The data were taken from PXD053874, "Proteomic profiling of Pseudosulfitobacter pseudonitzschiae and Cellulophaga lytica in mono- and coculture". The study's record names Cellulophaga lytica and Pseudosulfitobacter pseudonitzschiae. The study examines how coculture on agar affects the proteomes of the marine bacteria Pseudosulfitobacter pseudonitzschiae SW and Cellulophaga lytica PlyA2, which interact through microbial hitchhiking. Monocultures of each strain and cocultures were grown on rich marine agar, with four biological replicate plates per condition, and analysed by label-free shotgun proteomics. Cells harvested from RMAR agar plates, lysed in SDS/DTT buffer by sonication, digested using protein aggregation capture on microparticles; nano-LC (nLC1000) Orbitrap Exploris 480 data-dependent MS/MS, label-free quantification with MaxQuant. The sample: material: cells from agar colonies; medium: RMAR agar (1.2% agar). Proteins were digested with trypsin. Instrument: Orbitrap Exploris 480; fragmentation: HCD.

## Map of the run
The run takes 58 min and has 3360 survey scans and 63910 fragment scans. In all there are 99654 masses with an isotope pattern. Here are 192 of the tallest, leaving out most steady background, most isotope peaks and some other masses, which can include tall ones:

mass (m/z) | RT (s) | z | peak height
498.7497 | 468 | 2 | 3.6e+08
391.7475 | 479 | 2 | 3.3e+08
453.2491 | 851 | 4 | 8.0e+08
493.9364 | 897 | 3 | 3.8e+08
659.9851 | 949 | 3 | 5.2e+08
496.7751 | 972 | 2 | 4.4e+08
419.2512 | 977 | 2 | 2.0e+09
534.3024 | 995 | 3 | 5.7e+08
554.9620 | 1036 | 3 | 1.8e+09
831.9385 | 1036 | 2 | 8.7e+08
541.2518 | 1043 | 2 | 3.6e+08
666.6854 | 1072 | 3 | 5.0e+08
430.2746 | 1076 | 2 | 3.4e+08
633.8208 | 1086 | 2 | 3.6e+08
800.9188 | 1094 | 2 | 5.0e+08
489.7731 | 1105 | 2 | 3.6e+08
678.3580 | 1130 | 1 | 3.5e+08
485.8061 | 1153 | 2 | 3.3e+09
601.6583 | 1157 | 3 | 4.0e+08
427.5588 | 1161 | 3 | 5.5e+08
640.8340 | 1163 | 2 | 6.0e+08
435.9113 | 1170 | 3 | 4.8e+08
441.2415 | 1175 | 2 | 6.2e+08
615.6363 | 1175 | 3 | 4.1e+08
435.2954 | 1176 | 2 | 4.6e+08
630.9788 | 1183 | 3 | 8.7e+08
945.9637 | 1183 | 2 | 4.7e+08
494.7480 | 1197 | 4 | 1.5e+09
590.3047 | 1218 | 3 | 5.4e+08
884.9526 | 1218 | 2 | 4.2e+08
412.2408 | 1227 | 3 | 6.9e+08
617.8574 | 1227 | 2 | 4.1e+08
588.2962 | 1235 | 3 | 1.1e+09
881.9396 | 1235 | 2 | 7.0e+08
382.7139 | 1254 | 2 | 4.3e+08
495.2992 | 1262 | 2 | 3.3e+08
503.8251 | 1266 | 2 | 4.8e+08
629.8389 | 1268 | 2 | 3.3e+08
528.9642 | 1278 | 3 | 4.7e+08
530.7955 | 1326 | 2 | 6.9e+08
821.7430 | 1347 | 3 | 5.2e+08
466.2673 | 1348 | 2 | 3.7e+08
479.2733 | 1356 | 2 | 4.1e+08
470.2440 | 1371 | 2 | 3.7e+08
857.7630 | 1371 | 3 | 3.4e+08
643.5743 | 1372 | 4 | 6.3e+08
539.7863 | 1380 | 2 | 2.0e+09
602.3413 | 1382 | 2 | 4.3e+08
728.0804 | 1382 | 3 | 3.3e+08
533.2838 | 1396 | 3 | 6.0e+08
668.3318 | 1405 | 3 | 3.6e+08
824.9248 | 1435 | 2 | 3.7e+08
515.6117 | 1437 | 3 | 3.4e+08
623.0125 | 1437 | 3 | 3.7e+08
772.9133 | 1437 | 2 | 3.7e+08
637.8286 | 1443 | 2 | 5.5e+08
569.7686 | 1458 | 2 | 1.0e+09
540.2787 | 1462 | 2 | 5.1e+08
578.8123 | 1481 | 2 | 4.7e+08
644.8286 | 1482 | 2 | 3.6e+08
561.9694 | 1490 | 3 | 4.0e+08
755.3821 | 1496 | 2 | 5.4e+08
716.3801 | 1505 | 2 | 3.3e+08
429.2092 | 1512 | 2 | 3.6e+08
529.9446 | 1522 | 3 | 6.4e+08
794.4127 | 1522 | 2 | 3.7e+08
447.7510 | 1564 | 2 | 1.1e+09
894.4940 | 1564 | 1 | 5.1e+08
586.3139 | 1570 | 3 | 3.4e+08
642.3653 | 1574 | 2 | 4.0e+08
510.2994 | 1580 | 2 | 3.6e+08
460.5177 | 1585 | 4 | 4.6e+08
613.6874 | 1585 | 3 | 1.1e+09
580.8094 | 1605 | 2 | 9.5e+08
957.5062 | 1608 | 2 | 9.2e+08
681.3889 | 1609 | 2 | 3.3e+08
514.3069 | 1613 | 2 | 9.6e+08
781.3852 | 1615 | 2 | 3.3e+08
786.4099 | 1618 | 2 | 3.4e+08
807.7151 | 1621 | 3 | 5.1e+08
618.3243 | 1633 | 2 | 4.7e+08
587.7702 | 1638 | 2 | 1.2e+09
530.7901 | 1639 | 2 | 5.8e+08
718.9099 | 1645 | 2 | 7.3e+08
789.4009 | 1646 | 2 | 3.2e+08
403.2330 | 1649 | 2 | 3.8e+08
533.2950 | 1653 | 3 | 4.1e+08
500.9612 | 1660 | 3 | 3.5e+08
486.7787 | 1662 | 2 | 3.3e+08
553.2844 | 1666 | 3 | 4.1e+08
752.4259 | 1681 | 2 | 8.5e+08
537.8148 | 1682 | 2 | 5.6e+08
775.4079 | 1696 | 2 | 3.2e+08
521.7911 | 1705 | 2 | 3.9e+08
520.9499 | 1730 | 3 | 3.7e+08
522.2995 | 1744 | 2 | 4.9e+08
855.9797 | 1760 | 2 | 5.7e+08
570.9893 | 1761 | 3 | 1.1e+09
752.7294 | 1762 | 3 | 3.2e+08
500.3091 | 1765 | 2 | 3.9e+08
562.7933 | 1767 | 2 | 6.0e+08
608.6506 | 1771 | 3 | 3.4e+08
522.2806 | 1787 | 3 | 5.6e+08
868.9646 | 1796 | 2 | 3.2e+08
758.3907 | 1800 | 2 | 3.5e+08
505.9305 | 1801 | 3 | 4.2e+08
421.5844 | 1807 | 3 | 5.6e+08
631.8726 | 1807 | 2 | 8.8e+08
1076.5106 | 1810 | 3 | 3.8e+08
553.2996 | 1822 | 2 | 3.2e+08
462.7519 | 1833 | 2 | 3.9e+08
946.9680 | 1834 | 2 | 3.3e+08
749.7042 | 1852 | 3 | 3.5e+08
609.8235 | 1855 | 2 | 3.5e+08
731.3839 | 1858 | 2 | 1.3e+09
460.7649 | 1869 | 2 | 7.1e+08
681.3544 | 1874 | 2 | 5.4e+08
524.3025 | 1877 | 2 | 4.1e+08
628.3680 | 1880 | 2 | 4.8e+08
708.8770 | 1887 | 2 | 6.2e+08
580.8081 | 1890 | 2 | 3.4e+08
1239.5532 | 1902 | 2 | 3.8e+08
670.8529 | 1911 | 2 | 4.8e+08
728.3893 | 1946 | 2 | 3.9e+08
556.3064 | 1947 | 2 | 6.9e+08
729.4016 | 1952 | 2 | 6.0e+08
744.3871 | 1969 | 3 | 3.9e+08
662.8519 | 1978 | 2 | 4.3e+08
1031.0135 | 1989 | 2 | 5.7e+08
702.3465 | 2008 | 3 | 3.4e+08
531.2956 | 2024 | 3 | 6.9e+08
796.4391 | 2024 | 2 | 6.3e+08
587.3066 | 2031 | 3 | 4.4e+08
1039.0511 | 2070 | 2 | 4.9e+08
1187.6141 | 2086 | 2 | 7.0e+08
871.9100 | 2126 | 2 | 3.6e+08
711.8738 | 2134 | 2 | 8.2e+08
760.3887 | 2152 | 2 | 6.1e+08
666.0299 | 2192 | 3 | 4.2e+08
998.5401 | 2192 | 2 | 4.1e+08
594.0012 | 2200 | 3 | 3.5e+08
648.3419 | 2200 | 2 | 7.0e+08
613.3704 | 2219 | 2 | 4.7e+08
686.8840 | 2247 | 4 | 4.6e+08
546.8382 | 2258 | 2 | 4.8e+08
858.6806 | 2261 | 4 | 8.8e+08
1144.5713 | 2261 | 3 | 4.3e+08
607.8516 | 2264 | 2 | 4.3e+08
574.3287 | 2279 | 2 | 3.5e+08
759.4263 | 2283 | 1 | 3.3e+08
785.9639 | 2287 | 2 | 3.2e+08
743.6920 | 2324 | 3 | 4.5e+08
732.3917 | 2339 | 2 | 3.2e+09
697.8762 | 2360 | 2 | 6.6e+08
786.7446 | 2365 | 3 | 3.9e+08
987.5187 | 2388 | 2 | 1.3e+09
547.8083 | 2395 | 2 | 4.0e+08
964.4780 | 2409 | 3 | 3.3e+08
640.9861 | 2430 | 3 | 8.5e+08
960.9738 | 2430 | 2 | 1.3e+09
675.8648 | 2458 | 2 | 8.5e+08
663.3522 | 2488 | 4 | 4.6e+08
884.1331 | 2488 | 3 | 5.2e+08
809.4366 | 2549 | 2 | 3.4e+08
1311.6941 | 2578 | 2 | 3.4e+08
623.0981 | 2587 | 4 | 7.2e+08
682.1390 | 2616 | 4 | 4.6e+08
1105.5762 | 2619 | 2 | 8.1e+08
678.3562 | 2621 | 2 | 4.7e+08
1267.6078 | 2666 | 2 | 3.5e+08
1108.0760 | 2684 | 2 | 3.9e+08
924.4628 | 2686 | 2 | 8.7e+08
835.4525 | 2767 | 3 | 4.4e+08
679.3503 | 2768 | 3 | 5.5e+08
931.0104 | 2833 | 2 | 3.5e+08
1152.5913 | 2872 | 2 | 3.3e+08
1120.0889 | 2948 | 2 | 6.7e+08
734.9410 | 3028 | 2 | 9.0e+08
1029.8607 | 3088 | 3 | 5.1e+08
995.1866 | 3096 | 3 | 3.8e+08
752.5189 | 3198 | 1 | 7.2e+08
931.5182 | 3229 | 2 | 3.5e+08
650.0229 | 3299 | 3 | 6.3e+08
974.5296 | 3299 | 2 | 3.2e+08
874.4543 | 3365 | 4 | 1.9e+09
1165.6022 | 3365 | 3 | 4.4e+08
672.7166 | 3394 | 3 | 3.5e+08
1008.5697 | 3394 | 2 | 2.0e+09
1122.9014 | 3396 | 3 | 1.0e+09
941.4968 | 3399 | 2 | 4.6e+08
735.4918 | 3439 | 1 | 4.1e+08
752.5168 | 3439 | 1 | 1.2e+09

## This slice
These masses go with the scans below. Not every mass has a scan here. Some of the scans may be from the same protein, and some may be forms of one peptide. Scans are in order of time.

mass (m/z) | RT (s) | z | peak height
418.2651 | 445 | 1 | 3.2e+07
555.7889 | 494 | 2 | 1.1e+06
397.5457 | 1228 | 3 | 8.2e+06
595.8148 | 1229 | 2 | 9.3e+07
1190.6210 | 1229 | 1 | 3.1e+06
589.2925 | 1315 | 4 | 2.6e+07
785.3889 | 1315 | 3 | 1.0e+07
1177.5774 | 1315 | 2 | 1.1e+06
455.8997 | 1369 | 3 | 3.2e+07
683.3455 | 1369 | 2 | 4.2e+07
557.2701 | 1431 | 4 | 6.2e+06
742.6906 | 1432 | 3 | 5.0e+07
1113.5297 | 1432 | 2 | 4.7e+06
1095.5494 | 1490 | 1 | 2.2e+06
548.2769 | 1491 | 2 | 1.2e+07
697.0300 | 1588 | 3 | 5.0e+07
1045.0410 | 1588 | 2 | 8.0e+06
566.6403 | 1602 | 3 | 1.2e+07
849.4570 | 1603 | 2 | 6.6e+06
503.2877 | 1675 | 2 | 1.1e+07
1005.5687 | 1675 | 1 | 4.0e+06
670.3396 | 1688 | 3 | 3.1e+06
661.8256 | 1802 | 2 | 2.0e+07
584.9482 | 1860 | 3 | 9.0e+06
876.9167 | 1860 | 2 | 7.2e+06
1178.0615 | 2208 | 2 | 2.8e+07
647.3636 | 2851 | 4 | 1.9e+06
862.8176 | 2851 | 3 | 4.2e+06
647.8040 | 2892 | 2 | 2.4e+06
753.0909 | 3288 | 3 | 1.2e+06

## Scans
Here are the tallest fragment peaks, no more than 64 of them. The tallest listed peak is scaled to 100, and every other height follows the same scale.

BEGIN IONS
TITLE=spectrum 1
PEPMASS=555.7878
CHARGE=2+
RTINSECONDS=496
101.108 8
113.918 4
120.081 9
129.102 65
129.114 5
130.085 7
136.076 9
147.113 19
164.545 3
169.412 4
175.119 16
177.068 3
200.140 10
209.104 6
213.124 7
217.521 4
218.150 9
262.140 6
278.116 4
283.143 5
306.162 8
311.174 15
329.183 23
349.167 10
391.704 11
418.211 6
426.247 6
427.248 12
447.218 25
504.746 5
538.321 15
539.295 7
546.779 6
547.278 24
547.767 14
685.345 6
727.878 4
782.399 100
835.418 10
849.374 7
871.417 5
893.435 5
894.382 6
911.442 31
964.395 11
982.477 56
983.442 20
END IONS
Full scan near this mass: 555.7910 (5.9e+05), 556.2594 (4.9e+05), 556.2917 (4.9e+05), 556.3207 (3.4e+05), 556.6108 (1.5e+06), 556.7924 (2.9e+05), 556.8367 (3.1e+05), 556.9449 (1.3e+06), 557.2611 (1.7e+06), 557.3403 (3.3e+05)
Likeliest peptide: KAEPEHIMR - 90%
From: Cysteine--tRNA ligase (cysS, F0RGD0)
Ion assignments: y1 175.12, y2 306.16, y5 685.35, y6 782.40, y6^2 391.70, y7 911.44, y8 982.48, b2 200.14, b3 329.18, y7-18 893.44, y7-18^2 447.22, b3-18 311.17, a1 101.11, prec-17^2 547.28, imm R 129.11

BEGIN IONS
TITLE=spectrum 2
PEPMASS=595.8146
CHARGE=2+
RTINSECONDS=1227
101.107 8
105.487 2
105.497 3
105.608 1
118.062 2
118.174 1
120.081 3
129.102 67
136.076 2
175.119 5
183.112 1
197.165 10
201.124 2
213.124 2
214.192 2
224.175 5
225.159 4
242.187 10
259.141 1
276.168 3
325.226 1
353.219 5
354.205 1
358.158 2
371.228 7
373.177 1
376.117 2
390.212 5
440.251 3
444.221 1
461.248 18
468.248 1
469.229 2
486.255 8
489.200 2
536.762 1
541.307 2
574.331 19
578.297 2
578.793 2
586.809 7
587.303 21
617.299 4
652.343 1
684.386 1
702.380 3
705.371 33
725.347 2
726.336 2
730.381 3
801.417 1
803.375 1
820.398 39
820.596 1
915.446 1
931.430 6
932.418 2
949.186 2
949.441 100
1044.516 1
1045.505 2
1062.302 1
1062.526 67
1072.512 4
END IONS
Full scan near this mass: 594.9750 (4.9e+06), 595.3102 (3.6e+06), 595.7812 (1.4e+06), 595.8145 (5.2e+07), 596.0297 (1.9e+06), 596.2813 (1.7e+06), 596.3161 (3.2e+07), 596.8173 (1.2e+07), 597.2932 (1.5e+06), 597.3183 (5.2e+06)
Likeliest peptide: KLEDMIANTR - 99%
From: Cysteine--tRNA ligase (cysS, F0RGD0)
Ion assignments: y1 175.12, y2 276.17, y3 390.21, y4 461.25, y5 574.33, y6 705.37, y7 820.40, y8 949.44, y9 1062.53, b2 242.19, b3 371.23, b4 486.26, b5 617.30, b6 730.38, b7 801.42, y2-17 259.14, y4-17 444.22, y7-17 803.38, y8-18 931.43, y8-17 932.42, y9-18 1044.52, y9-17 1045.51, b2-18 224.18, b2-17 225.16, b3-18 353.22, b3-17 354.21, b4-18 468.25, b4-17 469.23, a1 101.11, a2 214.19, prec-18^2 586.81, prec-17^2 587.30, internal LED 358.16, internal EDM 376.12, internal LEDM 489.20

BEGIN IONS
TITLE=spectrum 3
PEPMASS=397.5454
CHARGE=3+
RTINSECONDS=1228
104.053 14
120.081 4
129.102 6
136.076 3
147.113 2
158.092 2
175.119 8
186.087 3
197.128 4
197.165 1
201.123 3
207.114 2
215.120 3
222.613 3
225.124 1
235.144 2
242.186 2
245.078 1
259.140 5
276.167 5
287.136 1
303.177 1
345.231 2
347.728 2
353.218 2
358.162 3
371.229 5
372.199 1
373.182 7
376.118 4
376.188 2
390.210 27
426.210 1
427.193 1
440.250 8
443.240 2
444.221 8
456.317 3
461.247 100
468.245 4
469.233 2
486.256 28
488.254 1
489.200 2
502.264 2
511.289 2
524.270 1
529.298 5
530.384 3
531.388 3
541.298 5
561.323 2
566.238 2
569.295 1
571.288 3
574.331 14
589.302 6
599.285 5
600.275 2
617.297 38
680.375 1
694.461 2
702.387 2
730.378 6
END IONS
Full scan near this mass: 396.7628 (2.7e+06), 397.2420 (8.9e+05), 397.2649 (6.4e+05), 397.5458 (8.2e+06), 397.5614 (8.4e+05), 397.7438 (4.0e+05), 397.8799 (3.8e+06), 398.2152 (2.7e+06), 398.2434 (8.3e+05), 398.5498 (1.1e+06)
The same neutral mass as scan 2, at another charge and at about the same time. The peaks in common include scan 2's b4, b5, b6, y1, y2, y3, y4 and y5.
Likeliest peptide: KLEDMIANTR - 99%
From: Cysteine--tRNA ligase (cysS, F0RGD0)
Ion assignments: y1 175.12, y2 276.17, y3 390.21, y4 461.25, y5 574.33, b2 242.19, b3 371.23, b4 486.26, b5 617.30, b6 730.38, y1-17 158.09, y2-17 259.14, y3-18 372.20, y3-17 373.18, y4-18 443.24, y4-17 444.22, y4-17^2 222.61, b3-18 353.22, b4-18 468.25, b4-17 469.23, b5-18 599.29, b5-17 600.28, a5 589.30, a6 702.39, internal AN 186.09, internal ED 245.08, internal ANT 287.14, internal LED 358.16, internal EDM 376.12, internal LEDM 489.20, imm M 104.05

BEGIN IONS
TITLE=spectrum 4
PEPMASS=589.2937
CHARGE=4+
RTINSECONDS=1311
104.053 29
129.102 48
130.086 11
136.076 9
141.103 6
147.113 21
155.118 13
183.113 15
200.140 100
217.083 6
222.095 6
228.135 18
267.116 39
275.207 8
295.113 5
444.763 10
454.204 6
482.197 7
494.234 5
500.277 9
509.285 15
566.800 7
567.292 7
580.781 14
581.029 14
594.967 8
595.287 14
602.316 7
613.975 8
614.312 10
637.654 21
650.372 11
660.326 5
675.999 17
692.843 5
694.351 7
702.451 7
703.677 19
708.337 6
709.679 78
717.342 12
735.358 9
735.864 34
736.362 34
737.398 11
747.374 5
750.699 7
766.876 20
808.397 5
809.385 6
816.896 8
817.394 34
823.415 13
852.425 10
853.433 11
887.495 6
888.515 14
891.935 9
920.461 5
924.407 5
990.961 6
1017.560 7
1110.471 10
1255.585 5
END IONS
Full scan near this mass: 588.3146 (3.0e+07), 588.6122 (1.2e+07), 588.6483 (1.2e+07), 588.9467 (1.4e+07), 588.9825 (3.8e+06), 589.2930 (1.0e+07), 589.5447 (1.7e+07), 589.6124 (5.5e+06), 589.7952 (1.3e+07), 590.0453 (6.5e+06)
Likeliest peptide: NITDAGHLVDDADEGEDKIAKK - 99%
From: Cysteine--tRNA ligase (cysS, F0RGD0)
Ion assignments: y1 147.11, y2 275.21, y6 702.45, y8 888.52, y8^2 444.76, y9 1017.56, y9^2 509.29, y10^2 566.80, y11^2 602.32, y13^2 717.34, y14^2 766.88, y15^2 823.42, y16^3 594.97, y17^2 920.46, y17^3 613.98, y18^3 637.65, y19^3 676.00, y20^3 709.68, y21^3 747.37, b2 228.14, y1-18 129.10, y1-17 130.09, y9-18^2 500.28, y13-18^2 708.34, a2 200.14, internal TD 217.08, y17^3 13C 614.31

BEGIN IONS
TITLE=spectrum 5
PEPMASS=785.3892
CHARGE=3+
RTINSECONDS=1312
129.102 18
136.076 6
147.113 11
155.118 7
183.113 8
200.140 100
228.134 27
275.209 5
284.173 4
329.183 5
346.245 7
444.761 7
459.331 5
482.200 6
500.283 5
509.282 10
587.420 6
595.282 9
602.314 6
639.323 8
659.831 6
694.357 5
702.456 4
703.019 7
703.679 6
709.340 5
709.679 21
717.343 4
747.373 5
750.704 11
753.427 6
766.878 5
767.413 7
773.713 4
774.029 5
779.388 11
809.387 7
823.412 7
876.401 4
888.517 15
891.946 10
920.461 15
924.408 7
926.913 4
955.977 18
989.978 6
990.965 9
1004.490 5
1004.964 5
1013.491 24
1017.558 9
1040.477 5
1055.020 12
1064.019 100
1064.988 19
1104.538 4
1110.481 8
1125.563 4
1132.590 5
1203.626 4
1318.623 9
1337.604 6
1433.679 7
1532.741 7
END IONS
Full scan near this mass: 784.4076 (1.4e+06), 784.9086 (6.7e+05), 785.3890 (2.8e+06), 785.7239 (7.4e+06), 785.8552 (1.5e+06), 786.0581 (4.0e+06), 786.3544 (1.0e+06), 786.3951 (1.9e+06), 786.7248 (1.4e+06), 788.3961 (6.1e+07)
Same neutral mass as scan 4, at another charge and at about the same time. The peaks in common include that scan's y9^2, y11^2, y13^2, y14^2, y15^2, y17^2, y20^3 and y21^3.
Likeliest peptide: NITDAGHLVDDADEGEDKIAKK - 99%
From: Cysteine--tRNA ligase (cysS, F0RGD0)
Ion assignments: y1 147.11, y2 275.21, y3 346.25, y4 459.33, y5 587.42, y6 702.46, y8 888.52, y8^2 444.76, y9 1017.56, y9^2 509.28, y10 1132.59, y11 1203.63, y11^2 602.31, y12^2 659.83, y13 1433.68, y13^2 717.34, y14 1532.74, y14^2 766.88, y15^2 823.41, y16^2 891.95, y17^2 920.46, y18^2 955.98, y19^2 1013.49, y20^2 1064.02, y20^3 709.68, y21^3 747.37, b2 228.13, b3 329.18, b13 1337.60, b19^2 1004.96, b20^2 1040.48, b21^2 1104.54, y1-18 129.10, y9-18^2 500.28, y19-18^2 1004.49, y20-18^2 1055.02, a2 200.14, prec-18^3 779.39

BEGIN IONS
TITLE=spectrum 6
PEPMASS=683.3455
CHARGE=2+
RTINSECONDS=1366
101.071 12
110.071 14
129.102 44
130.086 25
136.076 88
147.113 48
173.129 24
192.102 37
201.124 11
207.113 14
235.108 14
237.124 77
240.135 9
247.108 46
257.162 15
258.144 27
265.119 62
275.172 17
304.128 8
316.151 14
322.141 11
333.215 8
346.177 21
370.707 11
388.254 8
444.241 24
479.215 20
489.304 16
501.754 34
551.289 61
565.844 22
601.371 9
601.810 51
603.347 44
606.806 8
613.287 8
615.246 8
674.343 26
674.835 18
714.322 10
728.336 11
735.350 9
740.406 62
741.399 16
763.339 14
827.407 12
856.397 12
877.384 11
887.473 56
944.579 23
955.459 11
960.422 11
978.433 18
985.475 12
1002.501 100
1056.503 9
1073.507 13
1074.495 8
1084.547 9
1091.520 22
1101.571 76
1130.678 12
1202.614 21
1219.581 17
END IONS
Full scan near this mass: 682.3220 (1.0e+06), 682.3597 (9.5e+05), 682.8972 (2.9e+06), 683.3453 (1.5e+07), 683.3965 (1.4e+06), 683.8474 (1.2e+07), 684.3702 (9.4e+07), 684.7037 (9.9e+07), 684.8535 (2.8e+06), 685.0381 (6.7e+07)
Likeliest peptide: YTVDFHNTLQK - 99%
From: Cysteine--tRNA ligase (cysS, F0RGD0)
Ion assignments: y1 147.11, y2 275.17, y3 388.25, y4 489.30, y5 603.35, y6 740.41, y6^2 370.71, y7 887.47, y7^2 444.24, y8 1002.50, y8^2 501.75, y9 1101.57, y9^2 551.29, y10 1202.61, y10^2 601.81, b2 265.12, b4 479.22, b6 763.34, b7 877.38, b8 978.43, b9 1091.52, b10 1219.58, y1-18 129.10, y1-17 130.09, y2-18 257.16, y2-17 258.14, y8-17 985.48, y9-17 1084.55, b2-18 247.11, b3-18 346.18, b8-18 960.42, b9-18 1073.51, b9-17 1074.50, a2 237.12, a6 735.35, prec-18^2 674.34, prec-17^2 674.84, internal TV-28 173.13, internal TV 201.12, internal TVD 316.15, imm Q 101.07, imm H 110.07, imm Y 136.08
Likely co-fragmented peptide: YASVGDKIVVSVK [z=2] - b2 235.11, b3 322.14, y3 333.22, y9 944.58, y11 1130.68

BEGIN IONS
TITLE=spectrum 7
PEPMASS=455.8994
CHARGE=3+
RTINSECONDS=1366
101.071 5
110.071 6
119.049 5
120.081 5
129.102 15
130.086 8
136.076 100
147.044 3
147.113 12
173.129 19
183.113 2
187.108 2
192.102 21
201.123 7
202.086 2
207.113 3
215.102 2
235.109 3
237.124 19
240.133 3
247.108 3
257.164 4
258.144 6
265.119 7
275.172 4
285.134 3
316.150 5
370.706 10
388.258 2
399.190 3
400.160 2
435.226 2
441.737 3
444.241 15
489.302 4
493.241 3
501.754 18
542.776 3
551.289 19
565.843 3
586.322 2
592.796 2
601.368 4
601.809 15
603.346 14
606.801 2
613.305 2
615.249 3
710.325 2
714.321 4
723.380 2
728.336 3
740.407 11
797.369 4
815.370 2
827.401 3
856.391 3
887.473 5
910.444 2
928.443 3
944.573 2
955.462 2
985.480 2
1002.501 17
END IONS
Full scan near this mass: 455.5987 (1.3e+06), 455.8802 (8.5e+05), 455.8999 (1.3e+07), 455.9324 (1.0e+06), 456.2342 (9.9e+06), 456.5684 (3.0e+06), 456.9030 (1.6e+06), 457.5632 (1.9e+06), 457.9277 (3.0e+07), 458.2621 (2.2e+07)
Same neutral mass as scan 6, at another charge and at about the same time. Recurring here: scan 6's y6, y6^2, y7, y7^2, y8, y8^2, y9^2 and y10^2.
Likeliest peptide: YTVDFHNTLQK - 99%
From: Cysteine--tRNA ligase (cysS, F0RGD0)
Ion assignments: y1 147.11, y2 275.17, y3 388.26, y4 489.30, y5 603.35, y6 740.41, y6^2 370.71, y7 887.47, y7^2 444.24, y8 1002.50, y8^2 501.75, y9^2 551.29, y10^2 601.81, b2 265.12, y1-18 129.10, y1-17 130.09, y2-17 258.14, y5-17 586.32, y6-17 723.38, y8-17 985.48, y8-17^2 493.24, y9-17^2 542.78, b2-18 247.11, a2 237.12, internal TV-28 173.13, internal TV-18 183.11, internal VD-28 187.11, internal TV 201.12, internal VD 215.10, internal FH 285.13, internal TVD 316.15, internal DFH 400.16, imm Q 101.07, imm H 110.07, imm F 120.08, imm Y 136.08

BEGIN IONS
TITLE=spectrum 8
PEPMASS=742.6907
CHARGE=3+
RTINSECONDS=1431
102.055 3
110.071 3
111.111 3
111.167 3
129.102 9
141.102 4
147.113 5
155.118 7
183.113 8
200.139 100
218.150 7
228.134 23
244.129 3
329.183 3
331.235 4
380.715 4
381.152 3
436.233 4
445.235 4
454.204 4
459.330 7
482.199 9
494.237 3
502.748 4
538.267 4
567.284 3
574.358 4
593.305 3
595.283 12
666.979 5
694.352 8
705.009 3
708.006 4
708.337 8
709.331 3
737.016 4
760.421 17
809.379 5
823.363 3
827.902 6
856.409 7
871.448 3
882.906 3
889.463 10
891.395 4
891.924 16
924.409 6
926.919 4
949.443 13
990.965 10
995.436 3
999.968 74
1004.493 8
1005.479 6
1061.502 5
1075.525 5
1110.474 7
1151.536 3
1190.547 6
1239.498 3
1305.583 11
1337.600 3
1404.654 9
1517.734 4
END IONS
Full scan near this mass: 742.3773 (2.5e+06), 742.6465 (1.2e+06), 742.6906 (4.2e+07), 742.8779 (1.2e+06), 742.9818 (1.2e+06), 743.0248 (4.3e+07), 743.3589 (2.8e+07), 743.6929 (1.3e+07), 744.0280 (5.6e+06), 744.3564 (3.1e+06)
Relative to scan 4, the neutral mass is about 128.10 Da lighter. Shared peaks include scan 4's b2 and y1. Shifted by that mass, divided by the ion's charge: scan 4's y6 to 574.36 (y5 here), y8 to 760.42 (y7 here), y8^2 to 380.72 (y7^2 here), y9 to 889.46 (y8 here), y9^2 to 445.24 (y8^2 here).
Likeliest peptide: NITDAGHLVDDADEGEDKIAK - 99%
From: Cysteine--tRNA ligase (cysS, F0RGD0)
Ion assignments: y1 147.11, y2 218.15, y3 331.24, y4 459.33, y5 574.36, y7 760.42, y7^2 380.72, y8 889.46, y8^2 445.24, y9 1004.49, y9^2 502.75, y10 1075.53, y10^2 538.27, y11 1190.55, y12 1305.58, y13 1404.65, y14 1517.73, y15^2 827.90, y16^2 856.41, y17^2 891.92, y18^2 949.44, y19^2 999.97, y19^3 666.98, b2 228.13, b3 329.18, b7 709.33, b11 1151.54, b13 1337.60, y1-18 129.10, y8-18 871.45, y8-18^2 436.23, y9-17^2 494.24, y19-18^2 990.97, a2 200.14, prec-17^3 737.02, internal DK 244.13, internal DAGH 381.15, imm E 102.06, imm H 110.07

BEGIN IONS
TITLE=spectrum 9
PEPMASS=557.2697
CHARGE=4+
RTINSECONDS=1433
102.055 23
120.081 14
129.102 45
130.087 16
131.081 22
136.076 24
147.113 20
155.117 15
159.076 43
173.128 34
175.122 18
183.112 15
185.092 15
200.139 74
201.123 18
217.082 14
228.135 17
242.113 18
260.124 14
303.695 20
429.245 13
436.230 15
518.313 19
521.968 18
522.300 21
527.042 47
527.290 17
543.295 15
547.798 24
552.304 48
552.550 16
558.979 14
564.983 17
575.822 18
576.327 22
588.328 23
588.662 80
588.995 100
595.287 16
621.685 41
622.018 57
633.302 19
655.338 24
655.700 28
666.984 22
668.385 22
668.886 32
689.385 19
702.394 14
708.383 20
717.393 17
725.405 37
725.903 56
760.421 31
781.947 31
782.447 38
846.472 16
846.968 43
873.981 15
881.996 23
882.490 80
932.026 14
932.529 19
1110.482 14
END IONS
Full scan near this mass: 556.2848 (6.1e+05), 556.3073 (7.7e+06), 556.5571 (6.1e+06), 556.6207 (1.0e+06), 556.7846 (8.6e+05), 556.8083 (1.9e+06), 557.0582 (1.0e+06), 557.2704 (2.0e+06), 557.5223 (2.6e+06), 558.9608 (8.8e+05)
Same neutral mass as scan 8, in a different charge state and at about the same time. Shared peaks include that scan's b2, y1, y7 and y19^3.
Likeliest peptide: NITDAGHLVDDADEGEDKIAK - 60%
From: Cysteine--tRNA ligase (cysS, F0RGD0), if the peptide is right
Ion assignments: y1 147.11, y7 760.42, y18^3 633.30, y19^3 666.98, b2 228.14, y1-18 129.10, y1-17 130.09, y2-17 201.12, y8-18^2 436.23, a2 200.14, imm E 102.06

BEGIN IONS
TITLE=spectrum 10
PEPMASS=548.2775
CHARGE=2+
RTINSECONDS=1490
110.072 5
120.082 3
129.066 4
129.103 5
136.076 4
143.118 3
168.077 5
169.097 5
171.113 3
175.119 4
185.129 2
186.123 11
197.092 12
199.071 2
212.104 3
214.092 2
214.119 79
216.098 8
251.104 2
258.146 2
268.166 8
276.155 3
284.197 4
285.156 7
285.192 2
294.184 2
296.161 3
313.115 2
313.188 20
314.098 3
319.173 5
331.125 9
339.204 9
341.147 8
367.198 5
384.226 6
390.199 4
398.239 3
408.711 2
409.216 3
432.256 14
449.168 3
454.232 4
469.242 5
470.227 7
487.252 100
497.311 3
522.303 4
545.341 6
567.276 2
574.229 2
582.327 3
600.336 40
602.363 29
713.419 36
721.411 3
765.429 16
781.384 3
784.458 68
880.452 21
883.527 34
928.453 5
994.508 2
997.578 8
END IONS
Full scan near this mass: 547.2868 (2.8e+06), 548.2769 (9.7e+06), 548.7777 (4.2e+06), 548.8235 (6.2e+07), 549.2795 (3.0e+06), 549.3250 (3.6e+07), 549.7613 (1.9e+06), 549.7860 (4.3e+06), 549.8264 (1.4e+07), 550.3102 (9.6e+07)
Likeliest peptide: TNDYGILSGR - 99%
From: Cysteine--tRNA ligase (cysS, F0RGD0)
Ion assignments: y1 175.12, y3 319.17, y4 432.26, y5 545.34, y6 602.36, y7 765.43, y8 880.45, b2 216.10, b3 331.13, b2-17 199.07, b3-18 313.12, b3-17 314.10, imm Y 136.08
Likely co-fragmented peptide: VNVAILPNEK [z=2] - b2 214.12, y2 276.16, b3 313.19, b4 384.23, y3 390.20, y4 487.25, b5 497.31, y5 600.34, y6 713.42, y7 784.46, y8 883.53

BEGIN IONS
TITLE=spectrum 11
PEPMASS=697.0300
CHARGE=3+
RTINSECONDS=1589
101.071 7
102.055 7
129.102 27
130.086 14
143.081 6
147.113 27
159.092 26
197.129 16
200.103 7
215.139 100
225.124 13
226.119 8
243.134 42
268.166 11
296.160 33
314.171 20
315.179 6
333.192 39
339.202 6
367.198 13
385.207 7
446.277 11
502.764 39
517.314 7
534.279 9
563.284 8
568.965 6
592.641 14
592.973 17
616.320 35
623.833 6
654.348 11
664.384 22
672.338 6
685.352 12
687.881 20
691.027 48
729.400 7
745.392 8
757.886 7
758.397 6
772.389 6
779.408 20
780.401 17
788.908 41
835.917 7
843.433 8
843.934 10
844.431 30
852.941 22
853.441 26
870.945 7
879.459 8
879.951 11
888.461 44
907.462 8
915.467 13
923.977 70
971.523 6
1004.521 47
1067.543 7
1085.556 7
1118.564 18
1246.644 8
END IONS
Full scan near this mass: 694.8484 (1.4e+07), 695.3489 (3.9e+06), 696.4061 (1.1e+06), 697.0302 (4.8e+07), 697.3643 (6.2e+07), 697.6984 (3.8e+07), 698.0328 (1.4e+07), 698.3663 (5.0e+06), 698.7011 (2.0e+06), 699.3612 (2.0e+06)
Likeliest peptide: ELAAQSDKKNPQDFALWK - 99%
From: Cysteine--tRNA ligase (cysS, F0RGD0)
Ion assignments: y1 147.11, y2 333.19, y3 446.28, y4 517.31, y5 664.38, y6 779.41, y7 907.46, y8 1004.52, y8^2 502.76, y9 1118.56, y10^2 623.83, y11^2 687.88, y12^2 745.39, y13^2 788.91, y14^2 852.94, y15^2 888.46, y15^3 592.64, y16^2 923.98, y16^3 616.32, b2 243.13, b3 314.17, b4 385.21, b9 971.52, b10 1085.56, y1-18 129.10, y1-17 130.09, y2-18 315.18, y13-17^2 780.40, y14-18^2 843.93, y14-17^2 844.43, y15-18^2 879.46, y15-17^2 879.95, y16-17^2 915.47, b2-18 225.12, b3-18 296.16, b4-18 367.20, b10-18 1067.54, b10-18^2 534.28, a1 102.06, a2 215.14, prec-18^3 691.03, internal AA 143.08, internal AQ 200.10, internal PQ 226.12, internal PQDFAL 672.34, imm Q 101.07, imm W 159.09, y15^3 13C 592.97, y14^2 13C 853.44

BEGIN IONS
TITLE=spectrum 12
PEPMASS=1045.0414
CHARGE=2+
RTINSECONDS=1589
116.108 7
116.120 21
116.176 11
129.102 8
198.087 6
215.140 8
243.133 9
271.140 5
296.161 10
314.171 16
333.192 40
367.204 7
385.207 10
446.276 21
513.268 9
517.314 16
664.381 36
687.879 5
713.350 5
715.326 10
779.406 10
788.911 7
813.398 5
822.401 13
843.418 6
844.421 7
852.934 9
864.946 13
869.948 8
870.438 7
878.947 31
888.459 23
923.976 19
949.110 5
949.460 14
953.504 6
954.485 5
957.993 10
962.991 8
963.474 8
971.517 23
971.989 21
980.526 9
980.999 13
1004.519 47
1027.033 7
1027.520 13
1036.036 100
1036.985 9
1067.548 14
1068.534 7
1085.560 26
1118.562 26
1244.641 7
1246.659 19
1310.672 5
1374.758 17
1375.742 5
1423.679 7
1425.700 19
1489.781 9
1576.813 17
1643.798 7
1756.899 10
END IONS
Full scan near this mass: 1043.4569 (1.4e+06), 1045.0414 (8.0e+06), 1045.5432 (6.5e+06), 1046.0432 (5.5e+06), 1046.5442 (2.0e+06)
The same neutral mass as scan 11, in a different charge state and at about the same time. The peaks in common include scan 11's y6, y8, y9, y11^2, y13^2, y14^2, y15^2 and y16^2.
Likeliest peptide: ELAAQSDKKNPQDFALWK - 99%
From: Cysteine--tRNA ligase (cysS, F0RGD0)
Ion assignments: y2 333.19, y3 446.28, y4 517.31, y5 664.38, y6 779.41, y8 1004.52, y9 1118.56, y10 1246.66, y11 1374.76, y11^2 687.88, y12 1489.78, y13 1576.81, y13^2 788.91, y14^2 852.93, y15^2 888.46, y16^2 923.98, y17^2 980.53, b2 243.13, b3 314.17, b4 385.21, b5 513.27, b7 715.33, b8 843.42, b9 971.52, b10 1085.56, b12 1310.67, b13 1425.70, b13^2 713.35, b15 1643.80, b15^2 822.40, b16 1756.90, b16^2 878.95, b17^2 971.99, y1-18 129.10, y14-17^2 844.42, b3-18 296.16, b9-18 953.50, b9-17 954.49, b10-18 1067.55, b10-17 1068.53, b15-18^2 813.40, b16-18^2 869.95, b16-17^2 870.44, b17-17^2 963.47, a2 215.14, prec-18^2 1036.04, internal AAQ 271.14

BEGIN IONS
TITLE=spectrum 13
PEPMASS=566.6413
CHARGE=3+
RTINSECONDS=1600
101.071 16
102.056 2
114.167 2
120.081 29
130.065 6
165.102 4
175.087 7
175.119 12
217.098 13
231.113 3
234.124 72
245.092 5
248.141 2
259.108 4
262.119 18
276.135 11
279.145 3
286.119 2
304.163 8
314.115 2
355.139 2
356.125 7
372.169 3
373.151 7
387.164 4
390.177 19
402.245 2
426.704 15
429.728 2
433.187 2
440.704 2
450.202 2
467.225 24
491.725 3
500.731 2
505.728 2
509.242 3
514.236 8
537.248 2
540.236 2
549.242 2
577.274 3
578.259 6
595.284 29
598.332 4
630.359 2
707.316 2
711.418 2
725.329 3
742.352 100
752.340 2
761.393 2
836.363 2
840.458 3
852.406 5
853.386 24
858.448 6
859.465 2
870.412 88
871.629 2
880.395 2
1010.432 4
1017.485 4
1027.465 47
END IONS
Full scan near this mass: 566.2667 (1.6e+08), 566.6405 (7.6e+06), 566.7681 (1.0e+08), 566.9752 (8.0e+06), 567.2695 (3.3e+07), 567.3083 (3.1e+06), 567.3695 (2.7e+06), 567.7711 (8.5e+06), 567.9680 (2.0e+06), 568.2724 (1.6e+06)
Likeliest peptide: ARLEQIEPMEVVQR - 90%
From: Cysteine--tRNA ligase (cysS, F0RGD0)
Ion assignments: y1 175.12, y3 402.25, y5 630.36, y6 761.39, y7 858.45, y7^2 429.73, b5 598.33, b6 711.42, b7 840.46, imm Q 101.07, imm E 102.06
Likely co-fragmented peptide: NFQFQYER [z=2] - b2 262.12, y2 304.16, b3 390.18, y3 467.23, b4 537.25, y4 595.28, y5 742.35, y6 870.41

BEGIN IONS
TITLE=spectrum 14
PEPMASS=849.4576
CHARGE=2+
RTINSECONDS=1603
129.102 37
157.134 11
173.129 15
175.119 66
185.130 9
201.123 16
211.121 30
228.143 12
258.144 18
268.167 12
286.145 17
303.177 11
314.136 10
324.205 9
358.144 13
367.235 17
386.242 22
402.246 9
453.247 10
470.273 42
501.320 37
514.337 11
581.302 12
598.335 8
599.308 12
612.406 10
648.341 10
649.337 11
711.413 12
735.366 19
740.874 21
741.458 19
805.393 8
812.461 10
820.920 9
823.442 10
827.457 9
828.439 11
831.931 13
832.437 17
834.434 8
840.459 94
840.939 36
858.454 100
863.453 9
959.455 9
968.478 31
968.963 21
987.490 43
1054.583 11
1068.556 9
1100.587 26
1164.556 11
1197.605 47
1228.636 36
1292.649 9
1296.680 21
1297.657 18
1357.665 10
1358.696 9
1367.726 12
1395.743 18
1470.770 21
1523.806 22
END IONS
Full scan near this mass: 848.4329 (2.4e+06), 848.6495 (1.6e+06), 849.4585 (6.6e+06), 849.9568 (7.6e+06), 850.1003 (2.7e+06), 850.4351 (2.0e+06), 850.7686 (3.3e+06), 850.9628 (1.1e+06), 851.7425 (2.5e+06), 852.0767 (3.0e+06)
Same neutral mass as scan 13, at another charge and at about the same time. Shared peaks include that scan's b5, b6, b7, y1, y3 and y7.
Likeliest peptide: ARLEQIEPMEVVQR - 99%
From: Cysteine--tRNA ligase (cysS, F0RGD0)
Ion assignments: y1 175.12, y2 303.18, y3 402.25, y4 501.32, y7 858.45, y8 987.49, y9 1100.59, y10 1228.64, y11 1357.67, y12 1470.77, b2 228.14, b4 470.27, b5 598.34, b6 711.41, b7 840.46, b9 1068.56, b10 1197.61, b10^2 599.31, b11 1296.68, b12 1395.74, b13 1523.81, b2-17 211.12, b3-17 324.21, b4-17 453.25, b5-17 581.30, b7-17 823.44, a7 812.46, prec-17^2 840.94, internal EPM 358.14

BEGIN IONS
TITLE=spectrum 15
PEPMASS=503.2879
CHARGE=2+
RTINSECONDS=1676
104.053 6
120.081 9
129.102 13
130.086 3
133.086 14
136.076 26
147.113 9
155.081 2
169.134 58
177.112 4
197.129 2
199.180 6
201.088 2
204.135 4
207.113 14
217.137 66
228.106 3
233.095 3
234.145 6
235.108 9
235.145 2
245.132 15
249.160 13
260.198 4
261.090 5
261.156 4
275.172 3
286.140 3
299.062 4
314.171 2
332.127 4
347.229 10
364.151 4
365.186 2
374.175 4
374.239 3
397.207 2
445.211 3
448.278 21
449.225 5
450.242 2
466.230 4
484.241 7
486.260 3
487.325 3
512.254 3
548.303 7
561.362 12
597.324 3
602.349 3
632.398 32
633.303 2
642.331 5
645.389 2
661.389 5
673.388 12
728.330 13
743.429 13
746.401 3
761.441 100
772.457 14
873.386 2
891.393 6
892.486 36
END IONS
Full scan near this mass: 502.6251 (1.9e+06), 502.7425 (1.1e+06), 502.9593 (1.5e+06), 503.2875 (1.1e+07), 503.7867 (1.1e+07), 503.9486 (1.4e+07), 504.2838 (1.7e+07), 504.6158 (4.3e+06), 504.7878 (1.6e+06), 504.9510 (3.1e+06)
Likeliest peptide: LMEAITSLK - 99%
From: Cysteine--tRNA ligase (cysS, F0RGD0)
Ion assignments: y1 147.11, y2 260.20, y3 347.23, y4 448.28, y5 561.36, y6 632.40, y7 761.44, y8 892.49, b2 245.13, b3 374.18, b4 445.21, y1-18 129.10, y1-17 130.09, y7-18 743.43, a2 217.14, internal EA 201.09, internal ME-28 233.10, internal ME 261.09, internal EAI 314.17, internal MEA 332.13, imm M 104.05

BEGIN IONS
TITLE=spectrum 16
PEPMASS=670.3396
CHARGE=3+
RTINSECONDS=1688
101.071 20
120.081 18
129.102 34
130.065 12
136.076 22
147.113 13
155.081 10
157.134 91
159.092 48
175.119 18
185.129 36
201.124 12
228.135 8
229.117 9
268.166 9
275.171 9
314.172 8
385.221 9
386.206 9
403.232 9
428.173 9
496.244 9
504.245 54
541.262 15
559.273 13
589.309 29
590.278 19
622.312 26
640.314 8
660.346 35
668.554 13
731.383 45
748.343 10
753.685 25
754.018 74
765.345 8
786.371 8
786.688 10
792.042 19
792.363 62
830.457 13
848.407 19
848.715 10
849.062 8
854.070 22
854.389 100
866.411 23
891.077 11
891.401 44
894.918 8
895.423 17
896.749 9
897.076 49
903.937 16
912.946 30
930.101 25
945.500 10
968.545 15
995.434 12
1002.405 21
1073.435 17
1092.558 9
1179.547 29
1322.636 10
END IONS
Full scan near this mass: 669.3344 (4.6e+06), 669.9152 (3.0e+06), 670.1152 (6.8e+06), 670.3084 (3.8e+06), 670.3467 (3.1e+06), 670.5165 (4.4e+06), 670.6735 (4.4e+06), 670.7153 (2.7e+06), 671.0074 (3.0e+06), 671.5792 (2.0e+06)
Likeliest peptide: AIETGSKTEFDVAAWQQK - 99%
From: Cysteine--tRNA ligase (cysS, F0RGD0)
Ion assignments: y1 147.11, y2 275.17, y3 403.23, y4 589.31, y5 660.35, y6 731.38, y7 830.46, y9 1092.56, y11 1322.64, y16^2 912.95, b2 185.13, b3 314.17, b6 559.27, b11 1179.55, b11^2 590.28, y1-18 129.10, y3-18 385.22, y3-17 386.21, y16-18^2 903.94, b6-18 541.26, a2 157.13, imm Q 101.07, imm F 120.08, imm W 159.09

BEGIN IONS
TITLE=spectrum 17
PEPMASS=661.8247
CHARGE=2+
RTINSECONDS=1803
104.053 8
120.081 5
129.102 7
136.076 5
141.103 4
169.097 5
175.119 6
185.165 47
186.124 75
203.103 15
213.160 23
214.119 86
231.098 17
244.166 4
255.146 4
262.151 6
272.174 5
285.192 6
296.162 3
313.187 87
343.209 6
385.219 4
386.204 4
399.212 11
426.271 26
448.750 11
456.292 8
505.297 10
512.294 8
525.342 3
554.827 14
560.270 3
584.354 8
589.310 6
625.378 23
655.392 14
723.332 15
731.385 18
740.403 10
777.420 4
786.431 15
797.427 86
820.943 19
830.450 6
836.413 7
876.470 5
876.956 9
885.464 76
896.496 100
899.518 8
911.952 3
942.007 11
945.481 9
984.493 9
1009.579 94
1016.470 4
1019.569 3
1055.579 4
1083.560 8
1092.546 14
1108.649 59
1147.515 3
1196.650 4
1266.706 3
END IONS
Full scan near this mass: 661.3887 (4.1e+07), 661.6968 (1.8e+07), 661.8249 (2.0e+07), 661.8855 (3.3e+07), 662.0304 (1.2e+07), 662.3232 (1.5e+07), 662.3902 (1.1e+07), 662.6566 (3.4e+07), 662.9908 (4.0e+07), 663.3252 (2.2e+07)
Compared with scan 16, this peptide measures about 686.36 Da lighter. Recurring here: that scan's y4, y6, y7 and y9.
Likeliest peptide: TEFDVAAWQQK - 90%
From: Cysteine--tRNA ligase (cysS, F0RGD0)
Ion assignments: y4 589.31, y6 731.39, y7 830.45, y8 945.48, y9 1092.55, b2 231.10, y1-18 129.10, y3-18 385.22, y3-17 386.20, a2 203.10, imm F 120.08
Likely co-fragmented peptide: NVVIVGDILHSR [z=2] - y1 175.12, b2 214.12, y2 262.15, b3 313.19, y3 399.21, b4 426.27, y4 512.29, b5 525.34, y5 625.38, y6 740.40, y7 797.43, y8 896.50, y9 1009.58, y10 1108.65

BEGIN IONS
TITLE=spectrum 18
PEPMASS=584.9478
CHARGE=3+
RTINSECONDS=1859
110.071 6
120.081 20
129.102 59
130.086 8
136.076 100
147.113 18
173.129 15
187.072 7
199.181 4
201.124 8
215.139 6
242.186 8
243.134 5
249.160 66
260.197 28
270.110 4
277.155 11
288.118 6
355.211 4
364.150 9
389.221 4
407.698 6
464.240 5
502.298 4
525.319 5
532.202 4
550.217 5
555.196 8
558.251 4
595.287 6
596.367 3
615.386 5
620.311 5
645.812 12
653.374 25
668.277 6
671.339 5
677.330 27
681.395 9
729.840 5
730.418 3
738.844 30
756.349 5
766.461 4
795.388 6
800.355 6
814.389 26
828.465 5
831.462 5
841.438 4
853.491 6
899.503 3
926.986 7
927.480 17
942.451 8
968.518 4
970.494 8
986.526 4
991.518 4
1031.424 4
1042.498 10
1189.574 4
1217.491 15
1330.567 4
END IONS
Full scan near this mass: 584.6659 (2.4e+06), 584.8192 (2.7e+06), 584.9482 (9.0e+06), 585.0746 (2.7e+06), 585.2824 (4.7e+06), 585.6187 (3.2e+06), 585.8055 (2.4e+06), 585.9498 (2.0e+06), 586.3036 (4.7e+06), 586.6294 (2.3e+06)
Likeliest peptide: YLGETFDIHGGGMDLK - 99%
From: Cysteine--tRNA ligase (cysS, F0RGD0)
Ion assignments: y1 147.11, y2 260.20, y6 620.31, y7 677.33, y8 814.39, y8^2 407.70, y9 927.48, y9^2 464.24, y10 1042.50, y11 1189.57, y11^2 595.29, y12^2 645.81, y14^2 738.84, y15^2 795.39, b2 277.16, y1-18 129.10, y1-17 130.09, y2-18 242.19, y14-18^2 729.84, a2 249.16, internal GE 187.07, internal GET-18 270.11, internal GET 288.12, internal TFD 364.15, imm H 110.07, imm F 120.08, imm Y 136.08

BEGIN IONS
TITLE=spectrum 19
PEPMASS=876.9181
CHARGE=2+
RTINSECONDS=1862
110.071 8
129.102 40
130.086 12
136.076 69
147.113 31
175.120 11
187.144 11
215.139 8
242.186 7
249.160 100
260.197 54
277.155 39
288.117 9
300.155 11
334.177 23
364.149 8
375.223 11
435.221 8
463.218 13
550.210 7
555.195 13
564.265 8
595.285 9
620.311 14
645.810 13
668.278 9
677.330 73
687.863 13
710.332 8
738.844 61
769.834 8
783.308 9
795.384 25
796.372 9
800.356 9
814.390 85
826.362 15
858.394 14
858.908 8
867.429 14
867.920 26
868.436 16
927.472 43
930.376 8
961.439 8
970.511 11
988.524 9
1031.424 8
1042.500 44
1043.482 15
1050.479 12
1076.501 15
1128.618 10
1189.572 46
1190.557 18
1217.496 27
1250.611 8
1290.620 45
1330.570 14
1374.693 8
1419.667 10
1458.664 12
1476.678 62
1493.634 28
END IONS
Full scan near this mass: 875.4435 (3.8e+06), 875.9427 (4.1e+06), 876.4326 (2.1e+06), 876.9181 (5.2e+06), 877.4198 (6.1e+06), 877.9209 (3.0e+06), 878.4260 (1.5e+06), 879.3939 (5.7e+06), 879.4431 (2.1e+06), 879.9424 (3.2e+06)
Same neutral mass as scan 18, at another charge and at about the same time. Shared peaks include scan 18's y8, y9, y10, y11, y11^2, y12^2, y14^2 and y15^2.
Likeliest peptide: YLGETFDIHGGGMDLK - 99%
From: Cysteine--tRNA ligase (cysS, F0RGD0)
Ion assignments: y1 147.11, y2 260.20, y3 375.22, y6 620.31, y7 677.33, y8 814.39, y9 927.47, y10 1042.50, y11 1189.57, y11^2 595.29, y12 1290.62, y12^2 645.81, y13 1419.67, y13^2 710.33, y14 1476.68, y14^2 738.84, y15^2 795.38, b2 277.16, b3 334.18, b4 463.22, b5 564.27, b7 826.36, b9 1076.50, b11 1190.56, b14 1493.63, y1-18 129.10, y1-17 130.09, y2-18 242.19, y8-18 796.37, y14-18 1458.66, a2 249.16, a4 435.22, prec-18^2 867.92, internal GET 288.12, internal LGE 300.16, internal TFD 364.15, imm H 110.07, imm Y 136.08

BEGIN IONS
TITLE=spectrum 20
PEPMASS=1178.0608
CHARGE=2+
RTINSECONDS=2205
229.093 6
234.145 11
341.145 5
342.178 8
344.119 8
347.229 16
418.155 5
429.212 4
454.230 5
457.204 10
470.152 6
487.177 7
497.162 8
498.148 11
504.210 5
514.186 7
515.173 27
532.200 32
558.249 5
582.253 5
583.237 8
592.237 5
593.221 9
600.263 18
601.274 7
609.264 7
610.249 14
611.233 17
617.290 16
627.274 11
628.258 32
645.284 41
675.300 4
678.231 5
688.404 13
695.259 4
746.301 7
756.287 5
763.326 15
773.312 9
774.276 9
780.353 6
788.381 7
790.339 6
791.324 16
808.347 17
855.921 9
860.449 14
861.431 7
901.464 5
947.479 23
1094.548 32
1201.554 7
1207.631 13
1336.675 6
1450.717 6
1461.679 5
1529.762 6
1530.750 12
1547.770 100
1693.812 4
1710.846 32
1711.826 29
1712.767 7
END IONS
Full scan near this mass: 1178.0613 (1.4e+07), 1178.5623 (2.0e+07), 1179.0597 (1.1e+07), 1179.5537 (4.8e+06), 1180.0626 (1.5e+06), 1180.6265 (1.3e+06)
Likeliest peptide: STDNNIYPNEIFSGDNNILSK - 99%
From: Cysteine--tRNA ligase (cysS, F0RGD0)
Ion assignments: y2 234.15, y3 347.23, y6 688.40, y8 860.45, y9 947.48, y10 1094.55, y11 1207.63, y12 1336.68, y13 1450.72, y14 1547.77, y15 1710.85, y15^2 855.92, b4 418.16, b5 532.20, b6 645.28, b7 808.35, y14-18 1529.76, y14-17 1530.75, y15-17 1693.81, b5-18 514.19, b5-17 515.17, b6-18 627.27, b6-17 628.26, b7-18 790.34, b7-17 791.32, a6 617.29, a7 780.35, internal NN 229.09, internal PNE 341.15, internal NNI 342.18, internal DNN 344.12, internal PNEI 454.23, internal DNNI 457.20, internal YPNE 504.21

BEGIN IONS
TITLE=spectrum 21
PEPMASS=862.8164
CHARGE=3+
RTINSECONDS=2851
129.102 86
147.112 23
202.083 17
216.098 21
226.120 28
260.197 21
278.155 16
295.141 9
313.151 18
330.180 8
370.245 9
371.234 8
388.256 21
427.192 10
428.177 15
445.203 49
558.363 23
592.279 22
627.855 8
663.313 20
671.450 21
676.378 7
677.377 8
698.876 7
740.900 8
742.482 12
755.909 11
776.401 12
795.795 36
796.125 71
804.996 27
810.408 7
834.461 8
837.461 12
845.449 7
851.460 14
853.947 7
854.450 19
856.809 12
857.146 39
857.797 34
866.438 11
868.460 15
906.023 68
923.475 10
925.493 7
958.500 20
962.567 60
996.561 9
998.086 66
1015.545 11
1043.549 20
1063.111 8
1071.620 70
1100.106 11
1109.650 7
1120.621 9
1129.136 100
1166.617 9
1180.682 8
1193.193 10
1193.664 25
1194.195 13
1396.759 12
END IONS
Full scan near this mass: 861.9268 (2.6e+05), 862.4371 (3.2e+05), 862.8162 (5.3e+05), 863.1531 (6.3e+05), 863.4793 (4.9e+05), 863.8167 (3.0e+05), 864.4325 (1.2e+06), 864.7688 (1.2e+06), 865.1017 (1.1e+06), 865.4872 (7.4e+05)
Likeliest peptide: SNKDFALSDQIRDQLLAIGIQLK - 99%
From: Cysteine--tRNA ligase (cysS, F0RGD0)
Ion assignments: y1 147.11, y2 260.20, y3 388.26, y5 558.36, y6 671.45, y7 742.48, y14^2 805.00, y16^2 906.02, y17^2 962.57, y18^2 998.09, y19^2 1071.62, y20^2 1129.14, y21^2 1193.19, y21^3 795.80, b2 202.08, b3 330.18, b4 445.20, b5 592.28, b6 663.31, b7 776.40, b15^2 866.44, b17^2 958.50, b19^2 1043.55, b20^2 1100.11, y1-18 129.10, y3-18 370.25, y3-17 371.23, y19-17^2 1063.11, y20-17^2 1120.62, b3-17 313.15, b4-18 427.19, b4-17 428.18, prec-18^3 856.81, prec-17^3 857.15, y21^3 13C 796.13

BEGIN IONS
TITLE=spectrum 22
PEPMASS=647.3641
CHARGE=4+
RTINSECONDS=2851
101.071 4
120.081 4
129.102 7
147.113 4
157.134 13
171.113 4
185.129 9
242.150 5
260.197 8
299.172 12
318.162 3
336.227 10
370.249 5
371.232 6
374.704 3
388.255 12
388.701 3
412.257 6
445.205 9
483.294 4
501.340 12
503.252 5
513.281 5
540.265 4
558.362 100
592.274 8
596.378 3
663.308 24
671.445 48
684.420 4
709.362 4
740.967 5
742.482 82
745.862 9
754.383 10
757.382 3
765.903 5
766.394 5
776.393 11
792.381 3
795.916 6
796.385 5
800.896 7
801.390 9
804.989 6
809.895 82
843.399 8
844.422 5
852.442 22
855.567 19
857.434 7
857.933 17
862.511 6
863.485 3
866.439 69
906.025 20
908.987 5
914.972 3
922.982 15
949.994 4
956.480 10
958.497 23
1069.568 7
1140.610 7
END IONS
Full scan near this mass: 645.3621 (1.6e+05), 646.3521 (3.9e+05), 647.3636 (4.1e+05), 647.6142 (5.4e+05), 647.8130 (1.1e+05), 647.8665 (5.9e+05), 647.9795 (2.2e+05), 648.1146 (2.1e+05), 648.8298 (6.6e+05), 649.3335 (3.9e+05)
Same neutral mass as scan 21, at another charge and at about the same time. The peaks in common include scan 21's y1, y2, y3, y5, y6, y7, y14^2 and y16^2.
Likeliest peptide: SNKDFALSDQIRDQLLAIGIQLK - 99%
From: Cysteine--tRNA ligase (cysS, F0RGD0)
Ion assignments: y1 147.11, y2 260.20, y3 388.26, y4 501.34, y5 558.36, y6 671.45, y6^2 336.23, y7 742.48, y8 855.57, y12^2 684.42, y13^2 740.97, y14^2 804.99, y15^2 862.51, y16^2 906.03, b4 445.21, b5 592.27, b6 663.31, b7 776.39, b7^2 388.70, b13^2 745.86, b14^2 809.90, b14^3 540.27, b15^2 866.44, b16^2 922.98, b17^2 958.50, y1-18 129.10, y3-17 371.23, b14-18^2 800.90, b14-17^2 801.39, b15-18^2 857.43, b17-17^2 949.99, internal AL-28 157.13, internal IG 171.11, internal AL 185.13, internal QI 242.15, internal GIQ 299.17, internal IGIQ 412.26, internal DQIR 513.28, imm Q 101.07, imm F 120.08

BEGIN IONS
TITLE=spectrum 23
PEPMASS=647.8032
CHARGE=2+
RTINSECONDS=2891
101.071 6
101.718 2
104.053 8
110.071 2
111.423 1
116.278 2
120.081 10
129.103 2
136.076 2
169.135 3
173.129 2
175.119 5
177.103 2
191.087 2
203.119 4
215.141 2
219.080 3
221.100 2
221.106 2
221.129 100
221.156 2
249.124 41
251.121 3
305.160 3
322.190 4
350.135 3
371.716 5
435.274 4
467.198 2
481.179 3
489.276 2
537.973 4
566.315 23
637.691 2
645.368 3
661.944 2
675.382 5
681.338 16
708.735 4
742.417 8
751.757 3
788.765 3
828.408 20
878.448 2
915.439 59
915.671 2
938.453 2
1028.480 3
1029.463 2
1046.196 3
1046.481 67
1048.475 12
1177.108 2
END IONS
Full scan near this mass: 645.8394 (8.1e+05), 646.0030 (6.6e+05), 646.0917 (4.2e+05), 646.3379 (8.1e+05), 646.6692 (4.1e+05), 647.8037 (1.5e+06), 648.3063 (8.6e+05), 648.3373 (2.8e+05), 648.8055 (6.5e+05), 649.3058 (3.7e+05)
Likeliest peptide: TFMSFDMIFR - 99%
From: Cysteine--tRNA ligase (cysS, F0RGD0)
Ion assignments: y1 175.12, y2 322.19, y3 435.27, y4 566.32, y5 681.34, y6 828.41, y7 915.44, y8 1046.48, b2 249.12, b4 467.20, y2-17 305.16, y8-18 1028.48, y8-17 1029.46, a2 221.13, internal MS-28 191.09, internal MS 219.08, internal SFD 350.14, internal MSFD 481.18, imm M 104.05, imm F 120.08

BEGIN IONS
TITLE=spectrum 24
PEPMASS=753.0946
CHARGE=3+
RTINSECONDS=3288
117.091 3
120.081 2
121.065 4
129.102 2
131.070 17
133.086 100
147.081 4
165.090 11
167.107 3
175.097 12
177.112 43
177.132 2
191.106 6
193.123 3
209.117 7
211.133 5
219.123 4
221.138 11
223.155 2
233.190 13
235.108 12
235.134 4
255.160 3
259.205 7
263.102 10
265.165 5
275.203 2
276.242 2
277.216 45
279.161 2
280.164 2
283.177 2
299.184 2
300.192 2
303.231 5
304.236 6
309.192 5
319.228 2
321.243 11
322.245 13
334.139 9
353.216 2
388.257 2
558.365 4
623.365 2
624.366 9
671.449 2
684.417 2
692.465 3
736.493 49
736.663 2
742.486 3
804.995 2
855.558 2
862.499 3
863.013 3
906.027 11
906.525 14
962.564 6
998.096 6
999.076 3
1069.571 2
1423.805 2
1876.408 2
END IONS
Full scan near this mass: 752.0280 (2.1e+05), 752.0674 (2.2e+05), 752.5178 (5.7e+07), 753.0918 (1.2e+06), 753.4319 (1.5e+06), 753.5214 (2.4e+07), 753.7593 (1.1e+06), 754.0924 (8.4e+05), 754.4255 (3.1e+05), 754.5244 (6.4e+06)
Against scan 22, the neutral mass is about 329.17 Da lighter. Recurring here: that scan's y5, y6, y7, y8, y12^2, y14^2, y15^2 and y16^2. Moved by the same mass: scan 22's b5 to 263.10 (b2 here), b6 to 334.14 (b3 here).
Likeliest peptide: DFALSDQIRDQLLAIGIQLK - 90%
From: Cysteine--tRNA ligase (cysS, F0RGD0)
Ion assignments: y3 388.26, y5 558.37, y6 671.45, y7 742.49, y8 855.56, y12^2 684.42, y14^2 805.00, y15^2 862.50, y16^2 906.03, y17^2 962.56, y18^2 998.10, b2 263.10, b3 334.14, y1-18 129.10, a2 235.11, imm F 120.08, y16^2 13C 906.53

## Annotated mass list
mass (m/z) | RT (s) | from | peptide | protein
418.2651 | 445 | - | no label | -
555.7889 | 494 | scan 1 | KAEPEHIMR | cysS
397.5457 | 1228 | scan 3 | KLEDMIANTR | cysS
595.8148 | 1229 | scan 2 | KLEDMIANTR | cysS
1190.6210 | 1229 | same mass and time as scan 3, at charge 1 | KLEDMIANTR | cysS
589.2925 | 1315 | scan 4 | NITDAGHLVDDADEGEDKIAKK | cysS
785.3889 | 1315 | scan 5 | NITDAGHLVDDADEGEDKIAKK | cysS
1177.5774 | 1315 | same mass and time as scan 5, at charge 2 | NITDAGHLVDDADEGEDKIAKK | cysS
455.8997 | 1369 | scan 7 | YTVDFHNTLQK | cysS
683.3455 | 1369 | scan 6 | YTVDFHNTLQK | cysS
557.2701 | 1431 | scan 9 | NITDAGHLVDDADEGEDKIAK (uncertain) | cysS, if the peptide is right
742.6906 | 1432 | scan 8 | NITDAGHLVDDADEGEDKIAK | cysS
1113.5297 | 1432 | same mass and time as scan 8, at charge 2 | NITDAGHLVDDADEGEDKIAK | cysS
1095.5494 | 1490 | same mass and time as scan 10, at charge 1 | TNDYGILSGR | cysS
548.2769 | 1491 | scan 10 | TNDYGILSGR | cysS
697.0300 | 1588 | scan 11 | ELAAQSDKKNPQDFALWK | cysS
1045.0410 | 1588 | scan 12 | ELAAQSDKKNPQDFALWK | cysS
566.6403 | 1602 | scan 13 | ARLEQIEPMEVVQR | cysS
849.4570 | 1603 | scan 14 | ARLEQIEPMEVVQR | cysS
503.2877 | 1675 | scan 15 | LMEAITSLK | cysS
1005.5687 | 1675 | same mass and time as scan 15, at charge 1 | LMEAITSLK | cysS
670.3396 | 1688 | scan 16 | AIETGSKTEFDVAAWQQK | cysS
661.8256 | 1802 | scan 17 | TEFDVAAWQQK | cysS
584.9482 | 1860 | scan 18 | YLGETFDIHGGGMDLK | cysS
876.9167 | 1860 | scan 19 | YLGETFDIHGGGMDLK | cysS
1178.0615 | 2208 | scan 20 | STDNNIYPNEIFSGDNNILSK | cysS
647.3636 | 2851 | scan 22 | SNKDFALSDQIRDQLLAIGIQLK | cysS
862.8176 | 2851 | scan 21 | SNKDFALSDQIRDQLLAIGIQLK | cysS
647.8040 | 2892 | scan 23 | TFMSFDMIFR | cysS
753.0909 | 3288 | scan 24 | DFALSDQIRDQLLAIGIQLK | cysS

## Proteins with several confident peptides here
- Scans 1, 2, 3, 4, 5, 6, 7, 8, 10, 11, 12, 13, 14, 15, 16, 17, 18, 19, 20, 21, 22, 23 and 24: 16 peptides of Cysteine--tRNA ligase (cysS, F0RGD0). These scans cover residues 50-59, 73-119, 168-214, 237-252, 291-311, 348-374 and 461-483 of its 494 residues. Scan 9 may belong here too.